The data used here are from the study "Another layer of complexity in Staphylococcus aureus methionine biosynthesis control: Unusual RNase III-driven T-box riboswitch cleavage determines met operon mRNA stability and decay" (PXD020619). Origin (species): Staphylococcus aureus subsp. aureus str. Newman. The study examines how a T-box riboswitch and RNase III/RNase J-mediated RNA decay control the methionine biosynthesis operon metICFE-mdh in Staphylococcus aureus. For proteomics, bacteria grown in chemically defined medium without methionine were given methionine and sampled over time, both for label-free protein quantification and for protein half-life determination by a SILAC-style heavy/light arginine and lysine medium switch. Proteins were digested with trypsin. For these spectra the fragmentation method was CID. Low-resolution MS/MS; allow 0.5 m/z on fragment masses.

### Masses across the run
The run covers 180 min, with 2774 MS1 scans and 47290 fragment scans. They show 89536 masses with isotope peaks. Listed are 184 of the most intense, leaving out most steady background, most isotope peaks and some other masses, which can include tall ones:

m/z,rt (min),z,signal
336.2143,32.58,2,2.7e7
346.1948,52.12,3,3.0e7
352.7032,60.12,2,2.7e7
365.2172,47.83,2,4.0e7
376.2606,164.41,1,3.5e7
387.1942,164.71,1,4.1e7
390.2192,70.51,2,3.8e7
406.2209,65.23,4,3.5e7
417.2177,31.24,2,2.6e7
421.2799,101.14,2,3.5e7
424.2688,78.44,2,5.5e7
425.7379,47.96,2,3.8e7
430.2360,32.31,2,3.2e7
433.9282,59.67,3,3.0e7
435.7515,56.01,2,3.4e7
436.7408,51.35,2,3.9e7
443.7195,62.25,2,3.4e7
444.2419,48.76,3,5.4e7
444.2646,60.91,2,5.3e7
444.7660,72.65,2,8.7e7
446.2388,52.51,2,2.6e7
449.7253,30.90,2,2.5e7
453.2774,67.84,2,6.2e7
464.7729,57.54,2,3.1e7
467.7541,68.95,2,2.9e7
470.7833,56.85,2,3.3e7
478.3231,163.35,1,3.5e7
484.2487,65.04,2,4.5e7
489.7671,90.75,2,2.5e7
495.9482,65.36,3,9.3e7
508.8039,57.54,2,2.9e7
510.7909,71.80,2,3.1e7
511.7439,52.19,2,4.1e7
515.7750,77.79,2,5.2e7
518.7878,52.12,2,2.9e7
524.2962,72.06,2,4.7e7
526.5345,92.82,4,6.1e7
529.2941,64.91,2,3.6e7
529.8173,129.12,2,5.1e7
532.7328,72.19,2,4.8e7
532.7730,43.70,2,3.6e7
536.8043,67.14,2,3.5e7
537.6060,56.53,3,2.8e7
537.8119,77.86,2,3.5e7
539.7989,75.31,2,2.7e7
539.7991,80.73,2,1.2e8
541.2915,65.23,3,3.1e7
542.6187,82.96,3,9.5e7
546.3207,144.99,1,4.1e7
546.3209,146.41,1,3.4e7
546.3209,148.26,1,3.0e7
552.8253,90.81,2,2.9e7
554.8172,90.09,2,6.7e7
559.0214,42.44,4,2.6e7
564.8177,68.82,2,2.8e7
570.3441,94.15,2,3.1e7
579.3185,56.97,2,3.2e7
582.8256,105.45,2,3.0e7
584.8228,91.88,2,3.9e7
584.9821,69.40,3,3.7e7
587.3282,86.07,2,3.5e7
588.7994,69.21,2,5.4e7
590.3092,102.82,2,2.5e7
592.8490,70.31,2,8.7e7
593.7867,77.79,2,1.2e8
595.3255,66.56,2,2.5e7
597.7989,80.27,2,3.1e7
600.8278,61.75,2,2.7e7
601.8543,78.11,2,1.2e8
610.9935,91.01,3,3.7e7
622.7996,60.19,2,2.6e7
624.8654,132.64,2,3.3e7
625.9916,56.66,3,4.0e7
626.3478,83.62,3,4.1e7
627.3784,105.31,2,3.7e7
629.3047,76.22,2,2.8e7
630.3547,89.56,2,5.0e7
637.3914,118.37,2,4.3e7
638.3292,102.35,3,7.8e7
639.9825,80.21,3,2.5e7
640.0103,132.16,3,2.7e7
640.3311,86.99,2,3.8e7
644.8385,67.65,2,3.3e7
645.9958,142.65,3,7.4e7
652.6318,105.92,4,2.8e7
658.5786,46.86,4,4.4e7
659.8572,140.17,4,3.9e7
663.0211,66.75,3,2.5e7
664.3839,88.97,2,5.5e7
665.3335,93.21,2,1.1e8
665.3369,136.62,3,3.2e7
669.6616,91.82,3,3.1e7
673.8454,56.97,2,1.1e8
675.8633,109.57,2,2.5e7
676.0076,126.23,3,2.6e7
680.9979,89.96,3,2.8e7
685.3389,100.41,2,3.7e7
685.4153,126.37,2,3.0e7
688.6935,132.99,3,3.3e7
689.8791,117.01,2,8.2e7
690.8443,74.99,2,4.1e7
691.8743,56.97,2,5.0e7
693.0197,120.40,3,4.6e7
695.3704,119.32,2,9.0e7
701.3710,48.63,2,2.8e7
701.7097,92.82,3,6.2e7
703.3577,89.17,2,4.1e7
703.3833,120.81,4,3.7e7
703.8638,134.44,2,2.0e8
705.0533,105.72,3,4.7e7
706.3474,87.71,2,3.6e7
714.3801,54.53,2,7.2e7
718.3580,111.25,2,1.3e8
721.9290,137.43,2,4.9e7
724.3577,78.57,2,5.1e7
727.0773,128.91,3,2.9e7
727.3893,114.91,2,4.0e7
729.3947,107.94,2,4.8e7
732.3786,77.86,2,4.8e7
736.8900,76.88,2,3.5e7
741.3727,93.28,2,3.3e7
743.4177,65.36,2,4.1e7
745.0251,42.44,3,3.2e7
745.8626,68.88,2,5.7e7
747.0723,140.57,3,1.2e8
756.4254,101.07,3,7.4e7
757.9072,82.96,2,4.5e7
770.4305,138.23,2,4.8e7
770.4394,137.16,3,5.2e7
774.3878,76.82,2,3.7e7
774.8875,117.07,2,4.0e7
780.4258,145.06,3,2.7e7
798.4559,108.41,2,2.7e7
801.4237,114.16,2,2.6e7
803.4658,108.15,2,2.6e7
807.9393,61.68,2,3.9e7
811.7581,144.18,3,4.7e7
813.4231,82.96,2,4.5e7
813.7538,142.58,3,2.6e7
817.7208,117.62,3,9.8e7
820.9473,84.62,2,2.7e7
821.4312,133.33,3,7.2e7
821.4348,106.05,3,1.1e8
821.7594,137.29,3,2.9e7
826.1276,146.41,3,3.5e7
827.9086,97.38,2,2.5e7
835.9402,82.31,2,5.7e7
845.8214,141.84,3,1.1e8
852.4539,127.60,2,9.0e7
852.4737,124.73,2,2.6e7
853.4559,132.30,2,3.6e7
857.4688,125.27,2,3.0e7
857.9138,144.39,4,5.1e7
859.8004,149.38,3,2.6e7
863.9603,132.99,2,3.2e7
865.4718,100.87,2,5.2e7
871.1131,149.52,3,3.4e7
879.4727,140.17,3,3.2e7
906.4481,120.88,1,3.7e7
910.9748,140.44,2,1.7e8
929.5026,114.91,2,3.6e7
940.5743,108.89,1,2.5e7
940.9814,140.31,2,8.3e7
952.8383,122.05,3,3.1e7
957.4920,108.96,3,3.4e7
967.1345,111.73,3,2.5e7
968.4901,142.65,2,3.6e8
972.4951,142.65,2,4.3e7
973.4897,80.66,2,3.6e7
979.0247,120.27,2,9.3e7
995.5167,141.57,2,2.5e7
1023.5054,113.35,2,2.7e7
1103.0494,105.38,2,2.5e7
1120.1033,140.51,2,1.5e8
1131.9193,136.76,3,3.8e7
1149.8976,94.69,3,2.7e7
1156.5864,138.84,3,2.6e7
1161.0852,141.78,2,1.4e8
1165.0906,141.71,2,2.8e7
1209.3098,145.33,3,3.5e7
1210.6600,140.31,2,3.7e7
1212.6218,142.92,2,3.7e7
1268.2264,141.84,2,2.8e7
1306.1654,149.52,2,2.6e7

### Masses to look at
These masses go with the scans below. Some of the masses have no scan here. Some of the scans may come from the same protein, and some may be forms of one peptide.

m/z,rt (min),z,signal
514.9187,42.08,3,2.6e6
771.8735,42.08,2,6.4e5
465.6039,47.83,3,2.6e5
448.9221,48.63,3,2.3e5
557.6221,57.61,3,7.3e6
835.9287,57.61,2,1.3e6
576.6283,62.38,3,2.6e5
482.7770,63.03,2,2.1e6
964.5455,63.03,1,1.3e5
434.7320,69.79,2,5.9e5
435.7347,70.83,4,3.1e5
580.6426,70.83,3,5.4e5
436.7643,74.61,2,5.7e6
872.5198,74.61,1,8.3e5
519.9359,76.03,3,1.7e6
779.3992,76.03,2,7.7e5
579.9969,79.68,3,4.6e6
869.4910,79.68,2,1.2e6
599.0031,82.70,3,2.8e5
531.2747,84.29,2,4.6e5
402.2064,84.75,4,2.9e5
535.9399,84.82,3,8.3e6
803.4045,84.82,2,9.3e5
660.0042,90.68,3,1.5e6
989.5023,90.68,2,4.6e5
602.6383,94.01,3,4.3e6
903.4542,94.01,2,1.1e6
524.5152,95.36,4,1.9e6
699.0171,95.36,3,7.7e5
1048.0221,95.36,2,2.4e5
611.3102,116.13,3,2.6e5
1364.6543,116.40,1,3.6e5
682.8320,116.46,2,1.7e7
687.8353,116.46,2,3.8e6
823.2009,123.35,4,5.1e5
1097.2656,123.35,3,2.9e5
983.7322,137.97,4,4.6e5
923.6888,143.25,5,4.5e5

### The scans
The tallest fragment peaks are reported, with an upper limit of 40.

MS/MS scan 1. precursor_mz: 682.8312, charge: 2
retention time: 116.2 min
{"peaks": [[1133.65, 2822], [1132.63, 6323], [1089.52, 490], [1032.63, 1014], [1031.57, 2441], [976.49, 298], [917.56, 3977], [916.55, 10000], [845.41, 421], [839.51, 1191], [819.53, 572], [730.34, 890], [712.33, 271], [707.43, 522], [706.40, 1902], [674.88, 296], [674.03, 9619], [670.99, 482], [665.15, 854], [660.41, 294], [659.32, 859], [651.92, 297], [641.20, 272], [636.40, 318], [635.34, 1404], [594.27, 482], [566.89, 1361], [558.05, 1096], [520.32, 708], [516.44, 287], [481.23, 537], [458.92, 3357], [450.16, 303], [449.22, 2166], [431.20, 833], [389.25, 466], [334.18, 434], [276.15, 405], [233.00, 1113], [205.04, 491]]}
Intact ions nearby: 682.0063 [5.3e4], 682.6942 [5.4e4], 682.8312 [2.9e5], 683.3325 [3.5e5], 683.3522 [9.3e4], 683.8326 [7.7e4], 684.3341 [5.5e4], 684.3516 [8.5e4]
Peak labels:
y2: 276.15
y3: 389.25
y4: 520.32
y5: 635.34
y6: 706.40
y7: 819.53
y8: 916.55
y8++: 458.92
y9: 1031.57
y9++: 516.44
y10: 1132.63
y10++: 566.89
b2: 233.00
b3: 334.18
b4: 449.22
b6: 659.32
b7: 730.34
b8: 845.41
b9: 976.49
b10: 1089.52
y10-H2O++: 558.05
b4-H2O: 431.20
b6-H2O: 641.20
b7-H2O: 712.33
a2: 205.04
prec-H2O++: 674.03
b4 13C: 450.16
y5 13C: 636.40
b6 13C: 660.41
y6 13C: 707.43
y8 13C: 917.56
y9 13C: 1032.63
y10 13C: 1133.65
Best match: TMTDPIADMLTR (99%)
Source protein: Small ribosomal subunit protein uS8 (rpsH, A6QJ78)

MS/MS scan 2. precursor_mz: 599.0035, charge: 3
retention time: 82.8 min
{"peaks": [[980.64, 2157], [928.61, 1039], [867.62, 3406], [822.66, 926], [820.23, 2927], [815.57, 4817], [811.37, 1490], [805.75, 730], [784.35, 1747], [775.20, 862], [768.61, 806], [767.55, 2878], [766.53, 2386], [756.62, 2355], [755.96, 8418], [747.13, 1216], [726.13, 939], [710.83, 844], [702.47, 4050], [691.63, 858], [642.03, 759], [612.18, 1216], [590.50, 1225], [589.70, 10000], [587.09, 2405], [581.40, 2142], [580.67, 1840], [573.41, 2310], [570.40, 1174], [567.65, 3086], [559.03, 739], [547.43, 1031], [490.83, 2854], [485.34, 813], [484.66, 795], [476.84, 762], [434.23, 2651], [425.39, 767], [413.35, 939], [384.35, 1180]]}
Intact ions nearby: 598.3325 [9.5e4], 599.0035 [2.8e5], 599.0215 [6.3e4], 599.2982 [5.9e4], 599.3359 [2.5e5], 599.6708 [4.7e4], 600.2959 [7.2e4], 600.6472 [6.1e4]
Peak labels:
y5: 573.41
y6: 702.47
y7: 815.57
y8: 928.61
y12++: 691.63
y13++: 755.96
y14++: 820.23
b4: 570.40
b7: 867.62
b7++: 434.23
b8: 980.64
b8++: 490.83
b9++: 547.43
b10++: 612.18
b12++: 726.13
y13-H2O++: 747.13
b7-H2O++: 425.39
b13-H2O++: 767.55
Best match: [+57.0215]-VQERPTVIIELDTPK (75%); another sequence or form (25%)
Source protein: 5-methyltetrahydrofolate-homocysteine methyltransferase (metH, A0A0H3KAS5), if the peptide is right

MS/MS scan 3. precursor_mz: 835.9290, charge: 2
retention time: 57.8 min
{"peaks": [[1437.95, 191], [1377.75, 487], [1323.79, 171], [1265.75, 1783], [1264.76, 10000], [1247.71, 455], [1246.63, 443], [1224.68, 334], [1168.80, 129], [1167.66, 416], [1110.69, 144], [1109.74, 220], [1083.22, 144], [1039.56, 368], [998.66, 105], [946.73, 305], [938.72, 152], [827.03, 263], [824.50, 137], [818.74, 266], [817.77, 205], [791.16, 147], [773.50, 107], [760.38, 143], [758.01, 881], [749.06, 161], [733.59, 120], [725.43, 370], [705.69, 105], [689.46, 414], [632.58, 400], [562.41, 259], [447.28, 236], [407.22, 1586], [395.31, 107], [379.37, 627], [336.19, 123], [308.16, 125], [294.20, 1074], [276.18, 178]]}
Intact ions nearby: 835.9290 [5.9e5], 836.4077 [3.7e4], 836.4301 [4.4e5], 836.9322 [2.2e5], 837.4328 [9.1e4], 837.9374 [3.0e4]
Peak labels:
y4: 447.28
y5: 562.41
y6: 725.43
y7: 824.50
y9: 1039.56
y11: 1167.66
y12: 1264.76
y13: 1377.75
y13++: 689.46
y14++: 758.01
b3: 294.20
b4: 407.22
b7: 632.58
b10: 946.73
b11: 1109.74
b12: 1224.68
b13: 1323.79
y12-H2O: 1246.63
y12-NH3: 1247.71
a4: 379.37
prec-H2O++: 827.03
y11 13C: 1168.80
y12 13C: 1265.75
Best match: VGHLPGATNVYDVNSK (99%)
Source protein: 5-methyltetrahydrofolate-homocysteine methyltransferase (metH, A0A0H3KAS5)

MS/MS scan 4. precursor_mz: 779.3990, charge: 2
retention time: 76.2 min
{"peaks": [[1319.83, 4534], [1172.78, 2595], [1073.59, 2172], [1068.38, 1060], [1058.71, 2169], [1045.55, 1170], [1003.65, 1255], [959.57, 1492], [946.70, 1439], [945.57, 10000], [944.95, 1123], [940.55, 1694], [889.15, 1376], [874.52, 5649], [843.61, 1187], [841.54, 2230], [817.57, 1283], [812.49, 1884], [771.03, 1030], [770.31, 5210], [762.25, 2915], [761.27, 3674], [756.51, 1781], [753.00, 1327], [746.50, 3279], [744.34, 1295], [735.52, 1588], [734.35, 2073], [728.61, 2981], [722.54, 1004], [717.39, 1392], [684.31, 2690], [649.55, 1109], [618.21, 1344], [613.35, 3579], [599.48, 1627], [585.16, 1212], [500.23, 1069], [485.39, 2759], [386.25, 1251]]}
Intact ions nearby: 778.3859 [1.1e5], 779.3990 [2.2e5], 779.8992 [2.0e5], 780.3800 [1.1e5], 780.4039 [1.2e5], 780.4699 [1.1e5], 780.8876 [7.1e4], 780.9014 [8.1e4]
Peak labels:
y4: 485.39
y5: 599.48
y6: 746.50
y7: 817.57
y8: 874.52
y9: 945.57
y10: 1058.71
y11: 1172.78
y12: 1319.83
b3: 386.25
b4: 500.23
b5: 613.35
b6: 684.31
b8: 812.49
b9: 959.57
b10: 1073.59
prec-H2O++: 770.31
y9 13C: 946.70
Best match: THFNIAGAFNPNVR (99%)
Source protein: 5-methyltetrahydrofolate-homocysteine methyltransferase (metH, A0A0H3KAS5)

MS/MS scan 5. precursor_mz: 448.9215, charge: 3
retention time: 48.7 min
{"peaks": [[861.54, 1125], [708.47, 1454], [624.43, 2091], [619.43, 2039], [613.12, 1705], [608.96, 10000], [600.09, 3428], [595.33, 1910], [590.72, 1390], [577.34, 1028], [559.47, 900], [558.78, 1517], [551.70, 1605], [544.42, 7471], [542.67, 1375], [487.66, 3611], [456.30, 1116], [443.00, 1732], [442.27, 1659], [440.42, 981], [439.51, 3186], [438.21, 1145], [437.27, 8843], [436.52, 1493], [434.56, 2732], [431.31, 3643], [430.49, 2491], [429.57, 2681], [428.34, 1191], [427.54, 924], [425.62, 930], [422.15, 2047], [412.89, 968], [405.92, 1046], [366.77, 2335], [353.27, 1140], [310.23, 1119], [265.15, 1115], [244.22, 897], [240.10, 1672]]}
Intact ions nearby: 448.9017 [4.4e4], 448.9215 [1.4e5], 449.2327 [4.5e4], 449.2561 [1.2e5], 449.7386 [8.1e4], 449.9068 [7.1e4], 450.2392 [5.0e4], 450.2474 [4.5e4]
Peak labels:
y4: 456.30
y5: 619.43
y5++: 310.23
y7: 861.54
y7++: 431.31
y8++: 487.66
y9++: 544.42
b10++: 600.09
b2-H2O: 240.10
b3-H2O: 353.27
b6-H2O: 708.47
y6++ or b9+++: 366.77
prec-H2O+++: 443.00
Best match: EKIIEIYHATK (99%)
Source protein: 5-methyltetrahydrofolate-homocysteine methyltransferase (metH, A0A0H3KAS5)

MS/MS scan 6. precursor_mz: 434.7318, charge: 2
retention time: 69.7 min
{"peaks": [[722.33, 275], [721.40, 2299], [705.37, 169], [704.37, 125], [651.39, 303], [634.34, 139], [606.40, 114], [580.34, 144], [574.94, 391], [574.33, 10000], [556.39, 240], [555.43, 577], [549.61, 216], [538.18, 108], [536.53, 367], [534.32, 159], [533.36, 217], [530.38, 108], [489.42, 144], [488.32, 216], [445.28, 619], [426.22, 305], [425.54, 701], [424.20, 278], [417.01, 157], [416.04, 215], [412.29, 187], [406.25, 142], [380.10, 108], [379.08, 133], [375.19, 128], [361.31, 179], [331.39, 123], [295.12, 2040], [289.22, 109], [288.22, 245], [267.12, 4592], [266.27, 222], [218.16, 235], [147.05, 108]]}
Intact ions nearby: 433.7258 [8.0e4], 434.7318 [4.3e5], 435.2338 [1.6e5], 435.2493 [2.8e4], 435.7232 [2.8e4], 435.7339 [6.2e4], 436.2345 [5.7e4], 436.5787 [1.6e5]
Peak labels:
y2: 218.16
y4: 445.28
y5: 574.33
y6: 721.40
b2: 295.12
b3: 424.20
b5: 651.39
b6: 722.33
a2: 267.12
Best match: FFENIAK (99%)
Source protein: 5-methyltetrahydrofolate-homocysteine methyltransferase (metH, A0A0H3KAS5)

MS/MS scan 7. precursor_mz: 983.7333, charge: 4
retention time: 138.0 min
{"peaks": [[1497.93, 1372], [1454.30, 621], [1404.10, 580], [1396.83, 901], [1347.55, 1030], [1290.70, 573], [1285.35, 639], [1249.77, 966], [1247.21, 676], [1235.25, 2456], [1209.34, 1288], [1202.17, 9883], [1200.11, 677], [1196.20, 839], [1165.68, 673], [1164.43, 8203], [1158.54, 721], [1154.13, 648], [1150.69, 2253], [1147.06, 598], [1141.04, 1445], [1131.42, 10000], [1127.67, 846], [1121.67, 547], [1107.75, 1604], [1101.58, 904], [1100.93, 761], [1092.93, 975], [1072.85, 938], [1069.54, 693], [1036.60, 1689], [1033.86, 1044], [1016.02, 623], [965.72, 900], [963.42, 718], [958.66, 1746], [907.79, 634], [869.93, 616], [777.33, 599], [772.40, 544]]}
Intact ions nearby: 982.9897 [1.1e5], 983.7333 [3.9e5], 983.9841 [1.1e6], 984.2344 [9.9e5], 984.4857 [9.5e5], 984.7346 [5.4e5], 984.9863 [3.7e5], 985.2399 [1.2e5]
Peak labels:
y16++: 958.66
y17++: 1016.02
y18++: 1072.85
y19++: 1100.93
y21++: 1209.34
y22++: 1290.70
y23++: 1347.55
y25++: 1454.30
y30+++: 1107.75
y31+++: 1131.42
y32+++: 1164.43
y33+++: 1202.17
y34+++: 1235.25
y21-H2O++: 1200.11
b15-H2O: 1497.93
Best match: DNVLVADGAIGTILYSEGLDTC[+57.0215]PEAYNLSHPDKVER (90%)
Source protein: 5-methyltetrahydrofolate-homocysteine methyltransferase (metH, A0A0H3KAS5)

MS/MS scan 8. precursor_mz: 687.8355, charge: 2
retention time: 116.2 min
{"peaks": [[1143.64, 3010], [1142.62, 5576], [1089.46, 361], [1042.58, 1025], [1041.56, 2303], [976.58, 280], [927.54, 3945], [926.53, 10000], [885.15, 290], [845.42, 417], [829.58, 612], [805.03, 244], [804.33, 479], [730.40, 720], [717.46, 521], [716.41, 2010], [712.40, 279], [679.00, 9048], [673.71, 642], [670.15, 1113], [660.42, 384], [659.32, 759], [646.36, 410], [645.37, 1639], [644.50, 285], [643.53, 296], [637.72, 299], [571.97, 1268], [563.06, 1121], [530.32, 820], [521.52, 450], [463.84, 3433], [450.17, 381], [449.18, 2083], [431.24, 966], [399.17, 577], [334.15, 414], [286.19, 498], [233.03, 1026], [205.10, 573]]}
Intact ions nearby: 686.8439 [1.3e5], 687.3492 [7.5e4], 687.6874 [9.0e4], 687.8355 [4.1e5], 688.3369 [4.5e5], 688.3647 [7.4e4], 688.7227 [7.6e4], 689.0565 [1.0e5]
Compared with scan 1, the neutral mass is about 10.01 Da heavier. Recurring here: scan 1's b2, b3, b4, b6, b7, b8, b9 and b10. Shifted by that mass: scan 1's y2 to 286.19, y3 to 399.17, y4 to 530.32, y5 to 645.37, y6 to 716.41.
Peak labels:
y2: 286.19
y3: 399.17
y4: 530.32
y5: 645.37
y6: 716.41
y7: 829.58
y8: 926.53
y8++: 463.84
y9: 1041.56
y9++: 521.52
y10: 1142.62
y10++: 571.97
b2: 233.03
b3: 334.15
b4: 449.18
b6: 659.32
b7: 730.40
b8: 845.42
b9: 976.58
b10: 1089.46
y10-H2O++: 563.06
b4-H2O: 431.24
b7-H2O: 712.40
a2: 205.10
prec-H2O++: 679.00
b4 13C: 450.17
y5 13C: 646.36
b6 13C: 660.42
y6 13C: 717.46
y8 13C: 927.54
y9 13C: 1042.58
y10 13C: 1143.64
Best match: TMTDPIADMLTR[+10.0083] (99%)
Source protein: Small ribosomal subunit protein uS8 (rpsH, A6QJ78)

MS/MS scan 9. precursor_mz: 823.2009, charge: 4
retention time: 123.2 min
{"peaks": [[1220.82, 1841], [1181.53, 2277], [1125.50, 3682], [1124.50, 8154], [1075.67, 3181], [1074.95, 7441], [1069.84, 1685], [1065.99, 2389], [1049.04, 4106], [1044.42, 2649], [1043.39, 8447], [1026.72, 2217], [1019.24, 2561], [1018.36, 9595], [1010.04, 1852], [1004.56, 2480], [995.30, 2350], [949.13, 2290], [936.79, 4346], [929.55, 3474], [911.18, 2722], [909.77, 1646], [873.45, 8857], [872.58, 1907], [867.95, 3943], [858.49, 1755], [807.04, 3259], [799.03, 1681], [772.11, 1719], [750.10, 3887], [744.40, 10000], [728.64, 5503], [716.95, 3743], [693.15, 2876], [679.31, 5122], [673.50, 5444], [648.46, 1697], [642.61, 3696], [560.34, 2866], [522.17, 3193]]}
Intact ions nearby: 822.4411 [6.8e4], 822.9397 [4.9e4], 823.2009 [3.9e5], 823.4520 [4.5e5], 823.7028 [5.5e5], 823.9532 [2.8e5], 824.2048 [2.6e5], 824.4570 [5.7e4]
Peak labels:
y5: 560.34
y6: 673.50
y7: 744.40
y8: 872.58
y9: 929.55
y10: 1043.39
b5: 648.46
b7: 858.49
b11++: 642.61
b12++: 693.15
b13++: 728.64
b14++: 772.11
b17++: 936.79
b18++: 1018.36
b18+++: 679.31
b19++: 1074.95
b19+++: 716.95
b20+++: 750.10
b21++: 1181.53
b22+++: 807.04
b24+++: 873.45
b25+++: 911.18
b26+++: 949.13
b9++ or y10++: 522.17
b20++ or y21++: 1124.50
y10 13C: 1044.42
Best match: KKYDIPIIAQLTASNTNYLVNGQAINEGLK (99%)
Source protein: 5-methyltetrahydrofolate-homocysteine methyltransferase (metH, A0A0H3KAS5)

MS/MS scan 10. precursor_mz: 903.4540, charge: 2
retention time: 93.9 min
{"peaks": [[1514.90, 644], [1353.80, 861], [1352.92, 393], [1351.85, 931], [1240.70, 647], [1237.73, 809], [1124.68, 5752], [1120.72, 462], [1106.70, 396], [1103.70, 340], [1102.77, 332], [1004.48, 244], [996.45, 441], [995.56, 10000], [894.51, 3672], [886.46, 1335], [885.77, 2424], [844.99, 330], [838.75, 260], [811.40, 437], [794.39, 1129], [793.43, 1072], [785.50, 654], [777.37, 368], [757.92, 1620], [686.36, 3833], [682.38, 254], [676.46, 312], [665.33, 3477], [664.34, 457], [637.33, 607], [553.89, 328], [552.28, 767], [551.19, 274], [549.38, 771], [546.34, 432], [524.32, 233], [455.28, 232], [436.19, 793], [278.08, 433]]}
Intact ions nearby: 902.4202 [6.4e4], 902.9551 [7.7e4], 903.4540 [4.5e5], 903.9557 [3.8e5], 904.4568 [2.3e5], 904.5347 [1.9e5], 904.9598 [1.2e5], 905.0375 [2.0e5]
Peak labels:
y3: 436.19
y4: 549.38
y5: 686.36
y6: 785.50
y8: 995.56
y9: 1124.68
y10: 1237.73
y11: 1351.85
y11++: 676.46
y12: 1514.90
y12++: 757.92
b3: 455.28
b5: 682.38
b6: 811.40
b9: 1120.72
y9-H2O: 1106.70
y9-H2O++: 553.89
b4-H2O: 551.19
b4-NH3: 552.28
b5-H2O: 664.34
b5-NH3: 665.33
b6-H2O: 793.43
b6-NH3: 794.39
b8-NH3: 1004.48
b9-H2O: 1102.77
b9-NH3: 1103.70
b10-NH3: 1240.70
b11-NH3: 1353.80
prec-H2O++: 894.51
y8 13C: 996.45
Best match: QYYNIEPLVHITC[+57.0215]R (99%)
Source protein: 5-methyltetrahydrofolate-homocysteine methyltransferase (metH, A0A0H3KAS5)

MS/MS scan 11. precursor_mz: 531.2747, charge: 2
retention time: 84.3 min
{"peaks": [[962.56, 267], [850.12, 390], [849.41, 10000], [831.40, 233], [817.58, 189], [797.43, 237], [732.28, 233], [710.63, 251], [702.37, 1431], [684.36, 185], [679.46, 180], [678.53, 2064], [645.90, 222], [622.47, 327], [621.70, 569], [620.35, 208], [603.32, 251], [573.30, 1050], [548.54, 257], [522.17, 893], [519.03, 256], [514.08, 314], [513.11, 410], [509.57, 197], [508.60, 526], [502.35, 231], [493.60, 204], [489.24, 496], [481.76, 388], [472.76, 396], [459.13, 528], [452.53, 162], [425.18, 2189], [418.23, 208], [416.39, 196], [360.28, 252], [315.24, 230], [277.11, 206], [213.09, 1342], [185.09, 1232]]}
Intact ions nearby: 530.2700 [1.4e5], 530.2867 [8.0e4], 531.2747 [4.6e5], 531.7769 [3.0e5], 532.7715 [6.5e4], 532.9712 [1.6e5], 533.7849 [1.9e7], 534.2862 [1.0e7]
Peak labels:
y5: 573.30
y6: 702.37
y7: 849.41
y7++: 425.18
y8: 962.56
y8++: 481.76
b2: 213.09
b3: 360.28
b4: 489.24
b5: 603.32
b7: 797.43
y6-H2O: 684.36
y7-H2O: 831.40
a2: 185.09
prec-H2O++: 522.17
Best match: VIFENGHFV (99%)
Source protein: Uncharacterized protein (NWMN_0206, A0A0H3KAA8)

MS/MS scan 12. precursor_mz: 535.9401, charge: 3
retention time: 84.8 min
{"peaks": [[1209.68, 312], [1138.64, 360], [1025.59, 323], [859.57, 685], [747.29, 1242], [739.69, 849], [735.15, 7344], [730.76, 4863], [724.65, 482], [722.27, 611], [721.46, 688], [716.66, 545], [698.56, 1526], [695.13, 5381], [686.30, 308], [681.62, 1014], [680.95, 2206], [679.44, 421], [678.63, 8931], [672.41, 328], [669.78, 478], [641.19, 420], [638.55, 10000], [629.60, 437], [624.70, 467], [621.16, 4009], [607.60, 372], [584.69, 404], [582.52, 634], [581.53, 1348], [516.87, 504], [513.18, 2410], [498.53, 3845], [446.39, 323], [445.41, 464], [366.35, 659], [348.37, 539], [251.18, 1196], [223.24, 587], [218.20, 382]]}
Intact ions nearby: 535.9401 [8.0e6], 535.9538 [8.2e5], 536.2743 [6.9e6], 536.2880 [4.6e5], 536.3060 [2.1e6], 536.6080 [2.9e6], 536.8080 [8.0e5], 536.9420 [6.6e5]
Peak labels:
y2: 218.20
y4: 445.41
y8++: 513.18
y10++: 621.16
y11++: 678.63
y12++: 735.15
b2: 251.18
b3: 366.35
b8++: 516.87
b9++: 581.53
b10++: 638.55
b11++: 695.13
b12++: 730.76
b3-H2O: 348.37
b10-H2O++: 629.60
Best match: HLDTDRFFENIAK (99%)
Source protein: 5-methyltetrahydrofolate-homocysteine methyltransferase (metH, A0A0H3KAS5)

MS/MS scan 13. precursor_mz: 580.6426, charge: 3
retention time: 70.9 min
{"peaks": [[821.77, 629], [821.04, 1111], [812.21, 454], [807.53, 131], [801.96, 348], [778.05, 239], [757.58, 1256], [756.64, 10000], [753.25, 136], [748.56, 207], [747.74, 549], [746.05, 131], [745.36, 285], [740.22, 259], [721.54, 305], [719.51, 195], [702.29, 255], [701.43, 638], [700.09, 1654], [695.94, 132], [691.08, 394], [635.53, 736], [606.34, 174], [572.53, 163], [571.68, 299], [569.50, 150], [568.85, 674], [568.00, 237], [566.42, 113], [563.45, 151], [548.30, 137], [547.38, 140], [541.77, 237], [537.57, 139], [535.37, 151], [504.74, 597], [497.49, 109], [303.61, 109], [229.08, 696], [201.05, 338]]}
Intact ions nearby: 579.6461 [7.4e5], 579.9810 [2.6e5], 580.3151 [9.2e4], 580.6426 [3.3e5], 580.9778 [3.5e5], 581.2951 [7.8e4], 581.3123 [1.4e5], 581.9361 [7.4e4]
Peak labels:
y6: 745.36
y12++: 691.08
y13++: 756.64
y13+++: 504.74
b2: 229.08
a2: 201.05
Best match: DLMHTPTAKKLAEER (90%)
Source protein: Metal-dependent phosphohydrolase, HD family (M1K003_2921, A0A9P2YVC1)

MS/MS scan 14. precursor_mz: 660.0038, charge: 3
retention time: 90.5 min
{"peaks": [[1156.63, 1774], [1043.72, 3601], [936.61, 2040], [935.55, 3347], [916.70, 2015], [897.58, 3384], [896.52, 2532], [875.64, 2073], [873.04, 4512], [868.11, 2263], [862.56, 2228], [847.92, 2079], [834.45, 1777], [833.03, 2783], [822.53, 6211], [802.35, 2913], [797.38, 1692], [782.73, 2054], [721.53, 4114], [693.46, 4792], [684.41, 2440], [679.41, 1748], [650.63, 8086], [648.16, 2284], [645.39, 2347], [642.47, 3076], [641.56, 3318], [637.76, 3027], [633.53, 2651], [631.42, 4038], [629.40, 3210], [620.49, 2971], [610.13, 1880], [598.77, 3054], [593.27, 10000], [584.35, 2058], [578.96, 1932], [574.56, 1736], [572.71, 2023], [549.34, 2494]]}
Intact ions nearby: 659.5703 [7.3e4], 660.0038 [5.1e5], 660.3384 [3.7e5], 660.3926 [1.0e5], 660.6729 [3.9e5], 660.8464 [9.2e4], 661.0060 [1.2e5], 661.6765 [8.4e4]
Peak labels:
y5: 593.27
y6: 721.53
y7: 822.53
y8: 935.55
b8: 896.52
b9: 1043.72
b10: 1156.63
b10++: 578.96
b11++: 629.40
b12++: 693.46
b15++: 873.04
b11-H2O++: 620.49
b12-H2O++: 684.41
b14-H2O++: 782.73
b16++ or y16-H2O++: 916.70
y8 13C: 936.61
Best match: KIESGMSYFITQPVYSK (90%)
Source protein: 5-methyltetrahydrofolate-homocysteine methyltransferase (metH, A0A0H3KAS5)

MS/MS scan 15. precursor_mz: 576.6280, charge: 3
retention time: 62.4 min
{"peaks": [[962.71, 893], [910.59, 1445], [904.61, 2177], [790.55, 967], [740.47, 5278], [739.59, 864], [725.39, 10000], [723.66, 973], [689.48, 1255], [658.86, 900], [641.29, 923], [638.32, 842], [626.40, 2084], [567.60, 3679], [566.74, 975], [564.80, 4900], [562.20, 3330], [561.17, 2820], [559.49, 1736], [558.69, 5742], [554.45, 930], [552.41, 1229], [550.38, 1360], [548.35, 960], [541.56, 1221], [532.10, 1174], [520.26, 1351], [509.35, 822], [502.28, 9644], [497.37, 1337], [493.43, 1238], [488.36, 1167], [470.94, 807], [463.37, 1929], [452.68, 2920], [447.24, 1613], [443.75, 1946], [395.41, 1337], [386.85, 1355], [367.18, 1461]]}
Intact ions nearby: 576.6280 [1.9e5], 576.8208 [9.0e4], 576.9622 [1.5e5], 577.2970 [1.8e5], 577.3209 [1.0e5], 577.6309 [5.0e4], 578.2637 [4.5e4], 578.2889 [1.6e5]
Peak labels:
y4: 447.24
y5: 562.20
y6: 725.39
y9++: 520.26
b5: 561.17
b8: 790.55
b9: 904.61
b9++: 452.68
b10++: 502.28
b12++: 641.29
b8-H2O++: 386.85
b10-H2O++: 493.43
b7 or y13++: 689.48
Best match: [+57.0215]-VGHLPGATNVYDVNSK (20%); VGH[+57.0215]LPGATNVYDVNSK (10%); another sequence or form (70%)
Source protein: 5-methyltetrahydrofolate-homocysteine methyltransferase (metH, A0A0H3KAS5), if the peptide is right

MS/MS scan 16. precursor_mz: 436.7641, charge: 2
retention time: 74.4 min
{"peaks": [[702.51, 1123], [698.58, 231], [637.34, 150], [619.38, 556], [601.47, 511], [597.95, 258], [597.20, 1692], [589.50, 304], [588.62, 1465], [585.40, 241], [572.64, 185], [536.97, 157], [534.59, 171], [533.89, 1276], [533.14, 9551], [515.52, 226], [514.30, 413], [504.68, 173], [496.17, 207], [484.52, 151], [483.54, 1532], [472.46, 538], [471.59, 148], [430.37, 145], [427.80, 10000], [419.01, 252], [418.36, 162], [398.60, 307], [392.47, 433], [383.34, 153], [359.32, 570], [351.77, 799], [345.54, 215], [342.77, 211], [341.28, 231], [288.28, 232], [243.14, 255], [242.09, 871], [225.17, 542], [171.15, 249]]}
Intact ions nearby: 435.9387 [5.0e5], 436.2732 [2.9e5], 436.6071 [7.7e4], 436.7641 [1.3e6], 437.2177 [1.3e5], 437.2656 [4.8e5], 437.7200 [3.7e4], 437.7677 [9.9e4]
Peak labels:
y2: 288.28
y3: 359.32
y4: 472.46
y5: 601.47
y6: 702.51
y6++: 351.77
b2: 171.15
b5: 514.30
b6: 585.40
b7: 698.58
y3-H2O: 341.28
prec-H2O++: 427.80
Best match: GLTELALR (99%)
Source protein: 5-methyltetrahydrofolate-homocysteine methyltransferase (metH, A0A0H3KAS5)

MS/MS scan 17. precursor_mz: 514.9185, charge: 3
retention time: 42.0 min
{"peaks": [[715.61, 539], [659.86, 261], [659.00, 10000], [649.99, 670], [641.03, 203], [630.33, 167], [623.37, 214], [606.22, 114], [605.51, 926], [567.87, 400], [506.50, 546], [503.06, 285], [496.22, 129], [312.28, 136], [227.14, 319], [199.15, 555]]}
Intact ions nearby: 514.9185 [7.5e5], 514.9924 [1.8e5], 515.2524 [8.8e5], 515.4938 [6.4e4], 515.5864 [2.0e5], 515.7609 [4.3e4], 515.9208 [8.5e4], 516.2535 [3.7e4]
Peak labels:
y5: 623.37
y12++: 659.00
y13++: 715.61
b2: 227.14
y5-H2O: 605.51
y12-H2O++: 649.99
Best match: LIGGC[+57.0215]C[+57.0215]GTTPEHIK (90%)
Source protein: 5-methyltetrahydrofolate-homocysteine methyltransferase (metH, A0A0H3KAS5)

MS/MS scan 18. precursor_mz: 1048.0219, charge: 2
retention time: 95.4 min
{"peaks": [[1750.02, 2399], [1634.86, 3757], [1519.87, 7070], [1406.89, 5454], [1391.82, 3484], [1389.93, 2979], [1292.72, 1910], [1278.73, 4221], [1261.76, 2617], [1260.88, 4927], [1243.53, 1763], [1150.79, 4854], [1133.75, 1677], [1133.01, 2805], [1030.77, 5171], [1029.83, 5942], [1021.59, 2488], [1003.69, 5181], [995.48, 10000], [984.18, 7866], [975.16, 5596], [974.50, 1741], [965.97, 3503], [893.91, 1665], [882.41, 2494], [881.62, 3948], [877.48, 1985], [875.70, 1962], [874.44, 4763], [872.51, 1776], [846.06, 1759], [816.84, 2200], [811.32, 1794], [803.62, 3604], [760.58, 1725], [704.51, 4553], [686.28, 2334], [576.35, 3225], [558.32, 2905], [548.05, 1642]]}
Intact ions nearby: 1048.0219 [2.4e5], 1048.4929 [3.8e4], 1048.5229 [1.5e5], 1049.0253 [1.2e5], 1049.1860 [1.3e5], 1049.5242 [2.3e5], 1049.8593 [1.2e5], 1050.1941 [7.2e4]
Peak labels:
y6: 704.51
y7: 803.62
y8: 874.44
y9: 1003.69
y10: 1150.79
y11: 1278.73
y12: 1406.89
y15++: 881.62
b11: 1292.72
b12: 1391.82
b14: 1634.86
b15: 1750.02
b15++: 875.70
b17++: 975.16
y10-NH3: 1133.75
b5-H2O: 558.32
b5 or y5: 576.35
y13++ or b13++: 760.58
y13 or b13: 1519.87
Best match: MSDEILQQFEAVKDDKAK (99%)
Source protein: 5-methyltetrahydrofolate-homocysteine methyltransferase (metH, A0A0H3KAS5)

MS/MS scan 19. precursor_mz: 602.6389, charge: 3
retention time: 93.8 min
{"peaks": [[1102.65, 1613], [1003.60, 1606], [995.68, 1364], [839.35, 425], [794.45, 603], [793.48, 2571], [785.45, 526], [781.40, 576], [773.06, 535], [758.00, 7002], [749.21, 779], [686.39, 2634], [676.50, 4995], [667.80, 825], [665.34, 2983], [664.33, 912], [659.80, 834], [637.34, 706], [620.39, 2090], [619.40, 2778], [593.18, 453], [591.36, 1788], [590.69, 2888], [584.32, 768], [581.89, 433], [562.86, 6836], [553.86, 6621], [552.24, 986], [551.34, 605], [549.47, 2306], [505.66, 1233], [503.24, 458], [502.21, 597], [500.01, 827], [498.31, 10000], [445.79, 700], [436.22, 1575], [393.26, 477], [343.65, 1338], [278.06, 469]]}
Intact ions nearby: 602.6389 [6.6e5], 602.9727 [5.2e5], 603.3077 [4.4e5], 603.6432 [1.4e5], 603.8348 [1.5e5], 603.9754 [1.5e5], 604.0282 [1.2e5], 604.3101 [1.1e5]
The same neutral mass as scan 10, at another charge and at about the same time. Shared peaks include scan 10's y3, y4, y5, y6, y8, y11++ and y12++.
Peak labels:
y3: 436.22
y4: 549.47
y5: 686.39
y5++: 343.65
y6: 785.45
y6++: 393.26
y8: 995.68
y8++: 498.31
y9++: 562.86
y10++: 619.40
y11++: 676.50
y12++: 758.00
y13++: 839.35
y9-H2O++: 553.86
b4-H2O: 551.34
b5-H2O: 664.33
b5-NH3: 665.34
b6-H2O: 793.48
b8-H2O: 1003.60
b9-H2O: 1102.65
b4-NH3 or b9-H2O++: 552.24
Best match: QYYNIEPLVHITC[+57.0215]R (99%)
Source protein: 5-methyltetrahydrofolate-homocysteine methyltransferase (metH, A0A0H3KAS5)

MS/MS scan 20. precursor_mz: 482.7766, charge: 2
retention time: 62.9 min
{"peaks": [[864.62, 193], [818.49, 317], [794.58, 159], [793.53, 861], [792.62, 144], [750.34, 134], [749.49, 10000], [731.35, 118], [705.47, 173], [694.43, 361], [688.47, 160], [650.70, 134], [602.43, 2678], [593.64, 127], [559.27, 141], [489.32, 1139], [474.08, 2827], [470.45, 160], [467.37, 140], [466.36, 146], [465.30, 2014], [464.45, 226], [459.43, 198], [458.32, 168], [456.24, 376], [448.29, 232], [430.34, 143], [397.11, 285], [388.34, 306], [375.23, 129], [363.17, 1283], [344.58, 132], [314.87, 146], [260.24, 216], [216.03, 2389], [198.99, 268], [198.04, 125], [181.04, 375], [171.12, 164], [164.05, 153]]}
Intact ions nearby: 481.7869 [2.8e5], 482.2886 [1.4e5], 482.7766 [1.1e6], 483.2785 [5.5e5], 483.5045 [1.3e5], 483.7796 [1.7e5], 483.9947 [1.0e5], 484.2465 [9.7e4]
Peak labels:
y2: 260.24
y3: 388.34
y4: 489.32
y5: 602.43
y6: 749.49
b2: 216.03
b3: 363.17
b7: 818.49
b2-NH3: 198.99
a4: 448.29
prec-H2O++: 474.08
y6 13C: 750.34
Best match: SQFLTQLK (99%)
Source protein: 5-methyltetrahydrofolate-homocysteine methyltransferase (metH, A0A0H3KAS5)

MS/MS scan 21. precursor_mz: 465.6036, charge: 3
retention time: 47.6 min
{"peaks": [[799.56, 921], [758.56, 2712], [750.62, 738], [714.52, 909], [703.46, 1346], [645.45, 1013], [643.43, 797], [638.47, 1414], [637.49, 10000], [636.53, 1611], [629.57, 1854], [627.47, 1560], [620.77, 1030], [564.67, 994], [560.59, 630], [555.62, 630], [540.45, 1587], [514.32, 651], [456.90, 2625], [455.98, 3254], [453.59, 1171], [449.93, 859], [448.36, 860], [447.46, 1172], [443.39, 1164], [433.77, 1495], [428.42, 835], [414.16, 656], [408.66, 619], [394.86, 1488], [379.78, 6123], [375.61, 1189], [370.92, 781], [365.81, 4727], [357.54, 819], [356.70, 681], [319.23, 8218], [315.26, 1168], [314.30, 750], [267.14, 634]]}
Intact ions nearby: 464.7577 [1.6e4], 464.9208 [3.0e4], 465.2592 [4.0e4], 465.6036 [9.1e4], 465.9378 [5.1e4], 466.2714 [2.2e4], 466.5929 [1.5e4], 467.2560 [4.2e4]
Peak labels:
y5: 540.45
y6: 637.49
y6++: 319.23
y7: 750.62
y11++: 629.57
b2: 267.14
b5: 645.45
b6: 758.56
b6++: 379.78
b7++: 428.42
b10++: 564.67
b5-H2O: 627.47
b10-H2O++: 555.62
y6 13C: 638.47
Best match: HEK[+8.0142]LELPASNIK[+8.0142] (99%)
Source protein: Small ribosomal subunit protein uS8 (rpsH, A6QJ78)

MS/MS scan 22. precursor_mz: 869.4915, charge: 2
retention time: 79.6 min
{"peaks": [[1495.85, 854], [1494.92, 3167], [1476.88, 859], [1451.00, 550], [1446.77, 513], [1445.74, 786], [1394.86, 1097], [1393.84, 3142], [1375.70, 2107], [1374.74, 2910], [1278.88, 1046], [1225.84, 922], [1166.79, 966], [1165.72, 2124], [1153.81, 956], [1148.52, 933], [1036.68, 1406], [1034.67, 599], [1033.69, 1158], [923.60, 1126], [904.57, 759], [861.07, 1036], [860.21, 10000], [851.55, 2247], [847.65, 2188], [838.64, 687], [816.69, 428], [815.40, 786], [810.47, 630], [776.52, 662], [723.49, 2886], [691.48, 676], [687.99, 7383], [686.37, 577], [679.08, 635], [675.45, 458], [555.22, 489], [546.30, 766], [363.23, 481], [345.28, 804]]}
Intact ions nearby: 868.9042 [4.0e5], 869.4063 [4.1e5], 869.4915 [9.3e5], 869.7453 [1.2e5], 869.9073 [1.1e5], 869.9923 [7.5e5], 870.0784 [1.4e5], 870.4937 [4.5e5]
Peak labels:
y3: 345.28
y7: 815.40
y11: 1225.84
y12++: 691.48
b7: 810.47
b8: 923.60
b9: 1036.68
b10: 1165.72
b11: 1278.88
b12: 1393.84
b13: 1494.92
b13-H2O: 1476.88
prec-H2O++: 860.21
b10 13C: 1166.79
b12 13C: 1394.86
b13 13C: 1495.85
Best match: VQERPTVIIELDTPK (99%)
Source protein: 5-methyltetrahydrofolate-homocysteine methyltransferase (metH, A0A0H3KAS5)

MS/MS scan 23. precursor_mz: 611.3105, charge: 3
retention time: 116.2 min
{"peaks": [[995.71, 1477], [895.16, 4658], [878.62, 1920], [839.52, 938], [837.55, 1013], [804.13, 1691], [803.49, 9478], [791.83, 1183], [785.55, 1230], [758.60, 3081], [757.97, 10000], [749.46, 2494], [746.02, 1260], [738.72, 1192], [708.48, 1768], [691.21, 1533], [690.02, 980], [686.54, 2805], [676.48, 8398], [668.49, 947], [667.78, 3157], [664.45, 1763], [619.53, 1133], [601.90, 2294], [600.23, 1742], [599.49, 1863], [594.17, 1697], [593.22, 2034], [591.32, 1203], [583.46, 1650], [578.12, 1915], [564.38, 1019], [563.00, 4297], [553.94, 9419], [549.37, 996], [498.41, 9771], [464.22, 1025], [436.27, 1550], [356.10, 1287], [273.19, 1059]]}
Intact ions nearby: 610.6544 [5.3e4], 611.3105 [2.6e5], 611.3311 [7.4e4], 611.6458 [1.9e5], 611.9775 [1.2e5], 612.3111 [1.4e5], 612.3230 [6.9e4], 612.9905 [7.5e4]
Against scan 19, the neutral mass is about 26.01 Da heavier. The peaks in common include that scan's y6, y8, y8++, y9++, y10++, y11++, y12++ and y13++.
Peak labels:
y3: 436.27
y4: 549.37
y5: 686.54
y6: 785.55
y8: 995.71
y8++: 498.41
y9++: 563.00
y10++: 619.53
y11++: 676.48
y12++: 757.97
y13++: 839.52
b5: 708.48
b6: 837.55
y5-H2O: 668.49
b3-NH3: 464.22
b11-H2O++: 690.02
Best match: [+26.0157]-QYYNIEPLVHITC[+57.0215]R (80%); another sequence or form (20%)
Source protein: 5-methyltetrahydrofolate-homocysteine methyltransferase (metH, A0A0H3KAS5), if the peptide is right

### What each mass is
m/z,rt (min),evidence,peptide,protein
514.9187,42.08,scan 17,LIGGC[+57.0215]C[+57.0215]GTTPEHIK,metH
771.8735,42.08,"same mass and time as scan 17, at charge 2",LIGGC[+57.0215]C[+57.0215]GTTPEHIK,metH
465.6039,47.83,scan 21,HEK[+8.0142]LELPASNIK[+8.0142],rpsH
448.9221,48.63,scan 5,EKIIEIYHATK,metH
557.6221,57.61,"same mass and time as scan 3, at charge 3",VGHLPGATNVYDVNSK,metH
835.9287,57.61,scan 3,VGHLPGATNVYDVNSK,metH
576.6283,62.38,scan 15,[+57.0215]-VGHLPGATNVYDVNSK (only a guess),"metH, if the peptide is right"
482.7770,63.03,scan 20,SQFLTQLK,metH
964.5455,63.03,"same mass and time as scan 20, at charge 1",SQFLTQLK,metH
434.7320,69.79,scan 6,FFENIAK,metH
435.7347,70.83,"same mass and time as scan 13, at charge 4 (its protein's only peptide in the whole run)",DLMHTPTAKKLAEER,"Metal-dependent phosphohydrolase, HD family (A0A9P2YVC1) (rests on one peptide)"
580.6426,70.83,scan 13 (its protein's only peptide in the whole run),DLMHTPTAKKLAEER,"Metal-dependent phosphohydrolase, HD family (A0A9P2YVC1) (rests on one peptide)"
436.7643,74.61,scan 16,GLTELALR,metH
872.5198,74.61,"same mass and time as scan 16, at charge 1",GLTELALR,metH
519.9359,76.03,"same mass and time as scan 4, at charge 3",THFNIAGAFNPNVR,metH
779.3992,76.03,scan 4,THFNIAGAFNPNVR,metH
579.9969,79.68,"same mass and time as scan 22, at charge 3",VQERPTVIIELDTPK,metH
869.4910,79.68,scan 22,VQERPTVIIELDTPK,metH
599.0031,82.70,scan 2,[+57.0215]-VQERPTVIIELDTPK (uncertain),"metH, if the peptide is right"
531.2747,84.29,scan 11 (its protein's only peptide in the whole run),VIFENGHFV,Uncharacterized protein (A0A0H3KAA8) (rests on one peptide)
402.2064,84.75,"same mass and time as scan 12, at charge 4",HLDTDRFFENIAK,metH
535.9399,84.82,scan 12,HLDTDRFFENIAK,metH
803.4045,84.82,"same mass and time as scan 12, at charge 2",HLDTDRFFENIAK,metH
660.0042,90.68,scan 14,KIESGMSYFITQPVYSK,metH
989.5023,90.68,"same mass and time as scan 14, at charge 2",KIESGMSYFITQPVYSK,metH
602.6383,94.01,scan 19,QYYNIEPLVHITC[+57.0215]R,metH
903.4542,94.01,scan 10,QYYNIEPLVHITC[+57.0215]R,metH
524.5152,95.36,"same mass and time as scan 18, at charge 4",MSDEILQQFEAVKDDKAK,metH
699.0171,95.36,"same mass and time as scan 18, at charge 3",MSDEILQQFEAVKDDKAK,metH
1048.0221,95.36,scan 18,MSDEILQQFEAVKDDKAK,metH
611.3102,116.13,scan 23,[+26.0157]-QYYNIEPLVHITC[+57.0215]R (uncertain),"metH, if the peptide is right"
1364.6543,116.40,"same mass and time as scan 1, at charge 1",TMTDPIADMLTR,rpsH
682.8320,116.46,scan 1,TMTDPIADMLTR,rpsH
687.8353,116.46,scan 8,TMTDPIADMLTR[+10.0083],rpsH
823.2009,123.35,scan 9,KKYDIPIIAQLTASNTNYLVNGQAINEGLK,metH
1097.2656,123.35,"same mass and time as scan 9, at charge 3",KKYDIPIIAQLTASNTNYLVNGQAINEGLK,metH
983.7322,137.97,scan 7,DNVLVADGAIGTILYSEGLDTC[+57.0215]PEAYNLSHPDKVER,metH
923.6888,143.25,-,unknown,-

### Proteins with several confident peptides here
- Scans 1, 8 and 21: 2 peptides of Small ribosomal subunit protein uS8 (rpsH, A6QJ78). These scans cover residues 2-13 and 22-33 of its 132 residues.
- Scans 3, 4, 5, 6, 7, 9, 10, 12, 14, 16, 17, 18, 19, 20 and 22: 14 peptides of 5-methyltetrahydrofolate-homocysteine methyltransferase (metH, A0A0H3KAS5). These scans cover residues 2-45, 159-188, 263-276, 317-344, 376-389, 421-444, 460-473, 485-512 and 543-560 of its 613 residues. Scans 2, 15 and 23 may belong here too.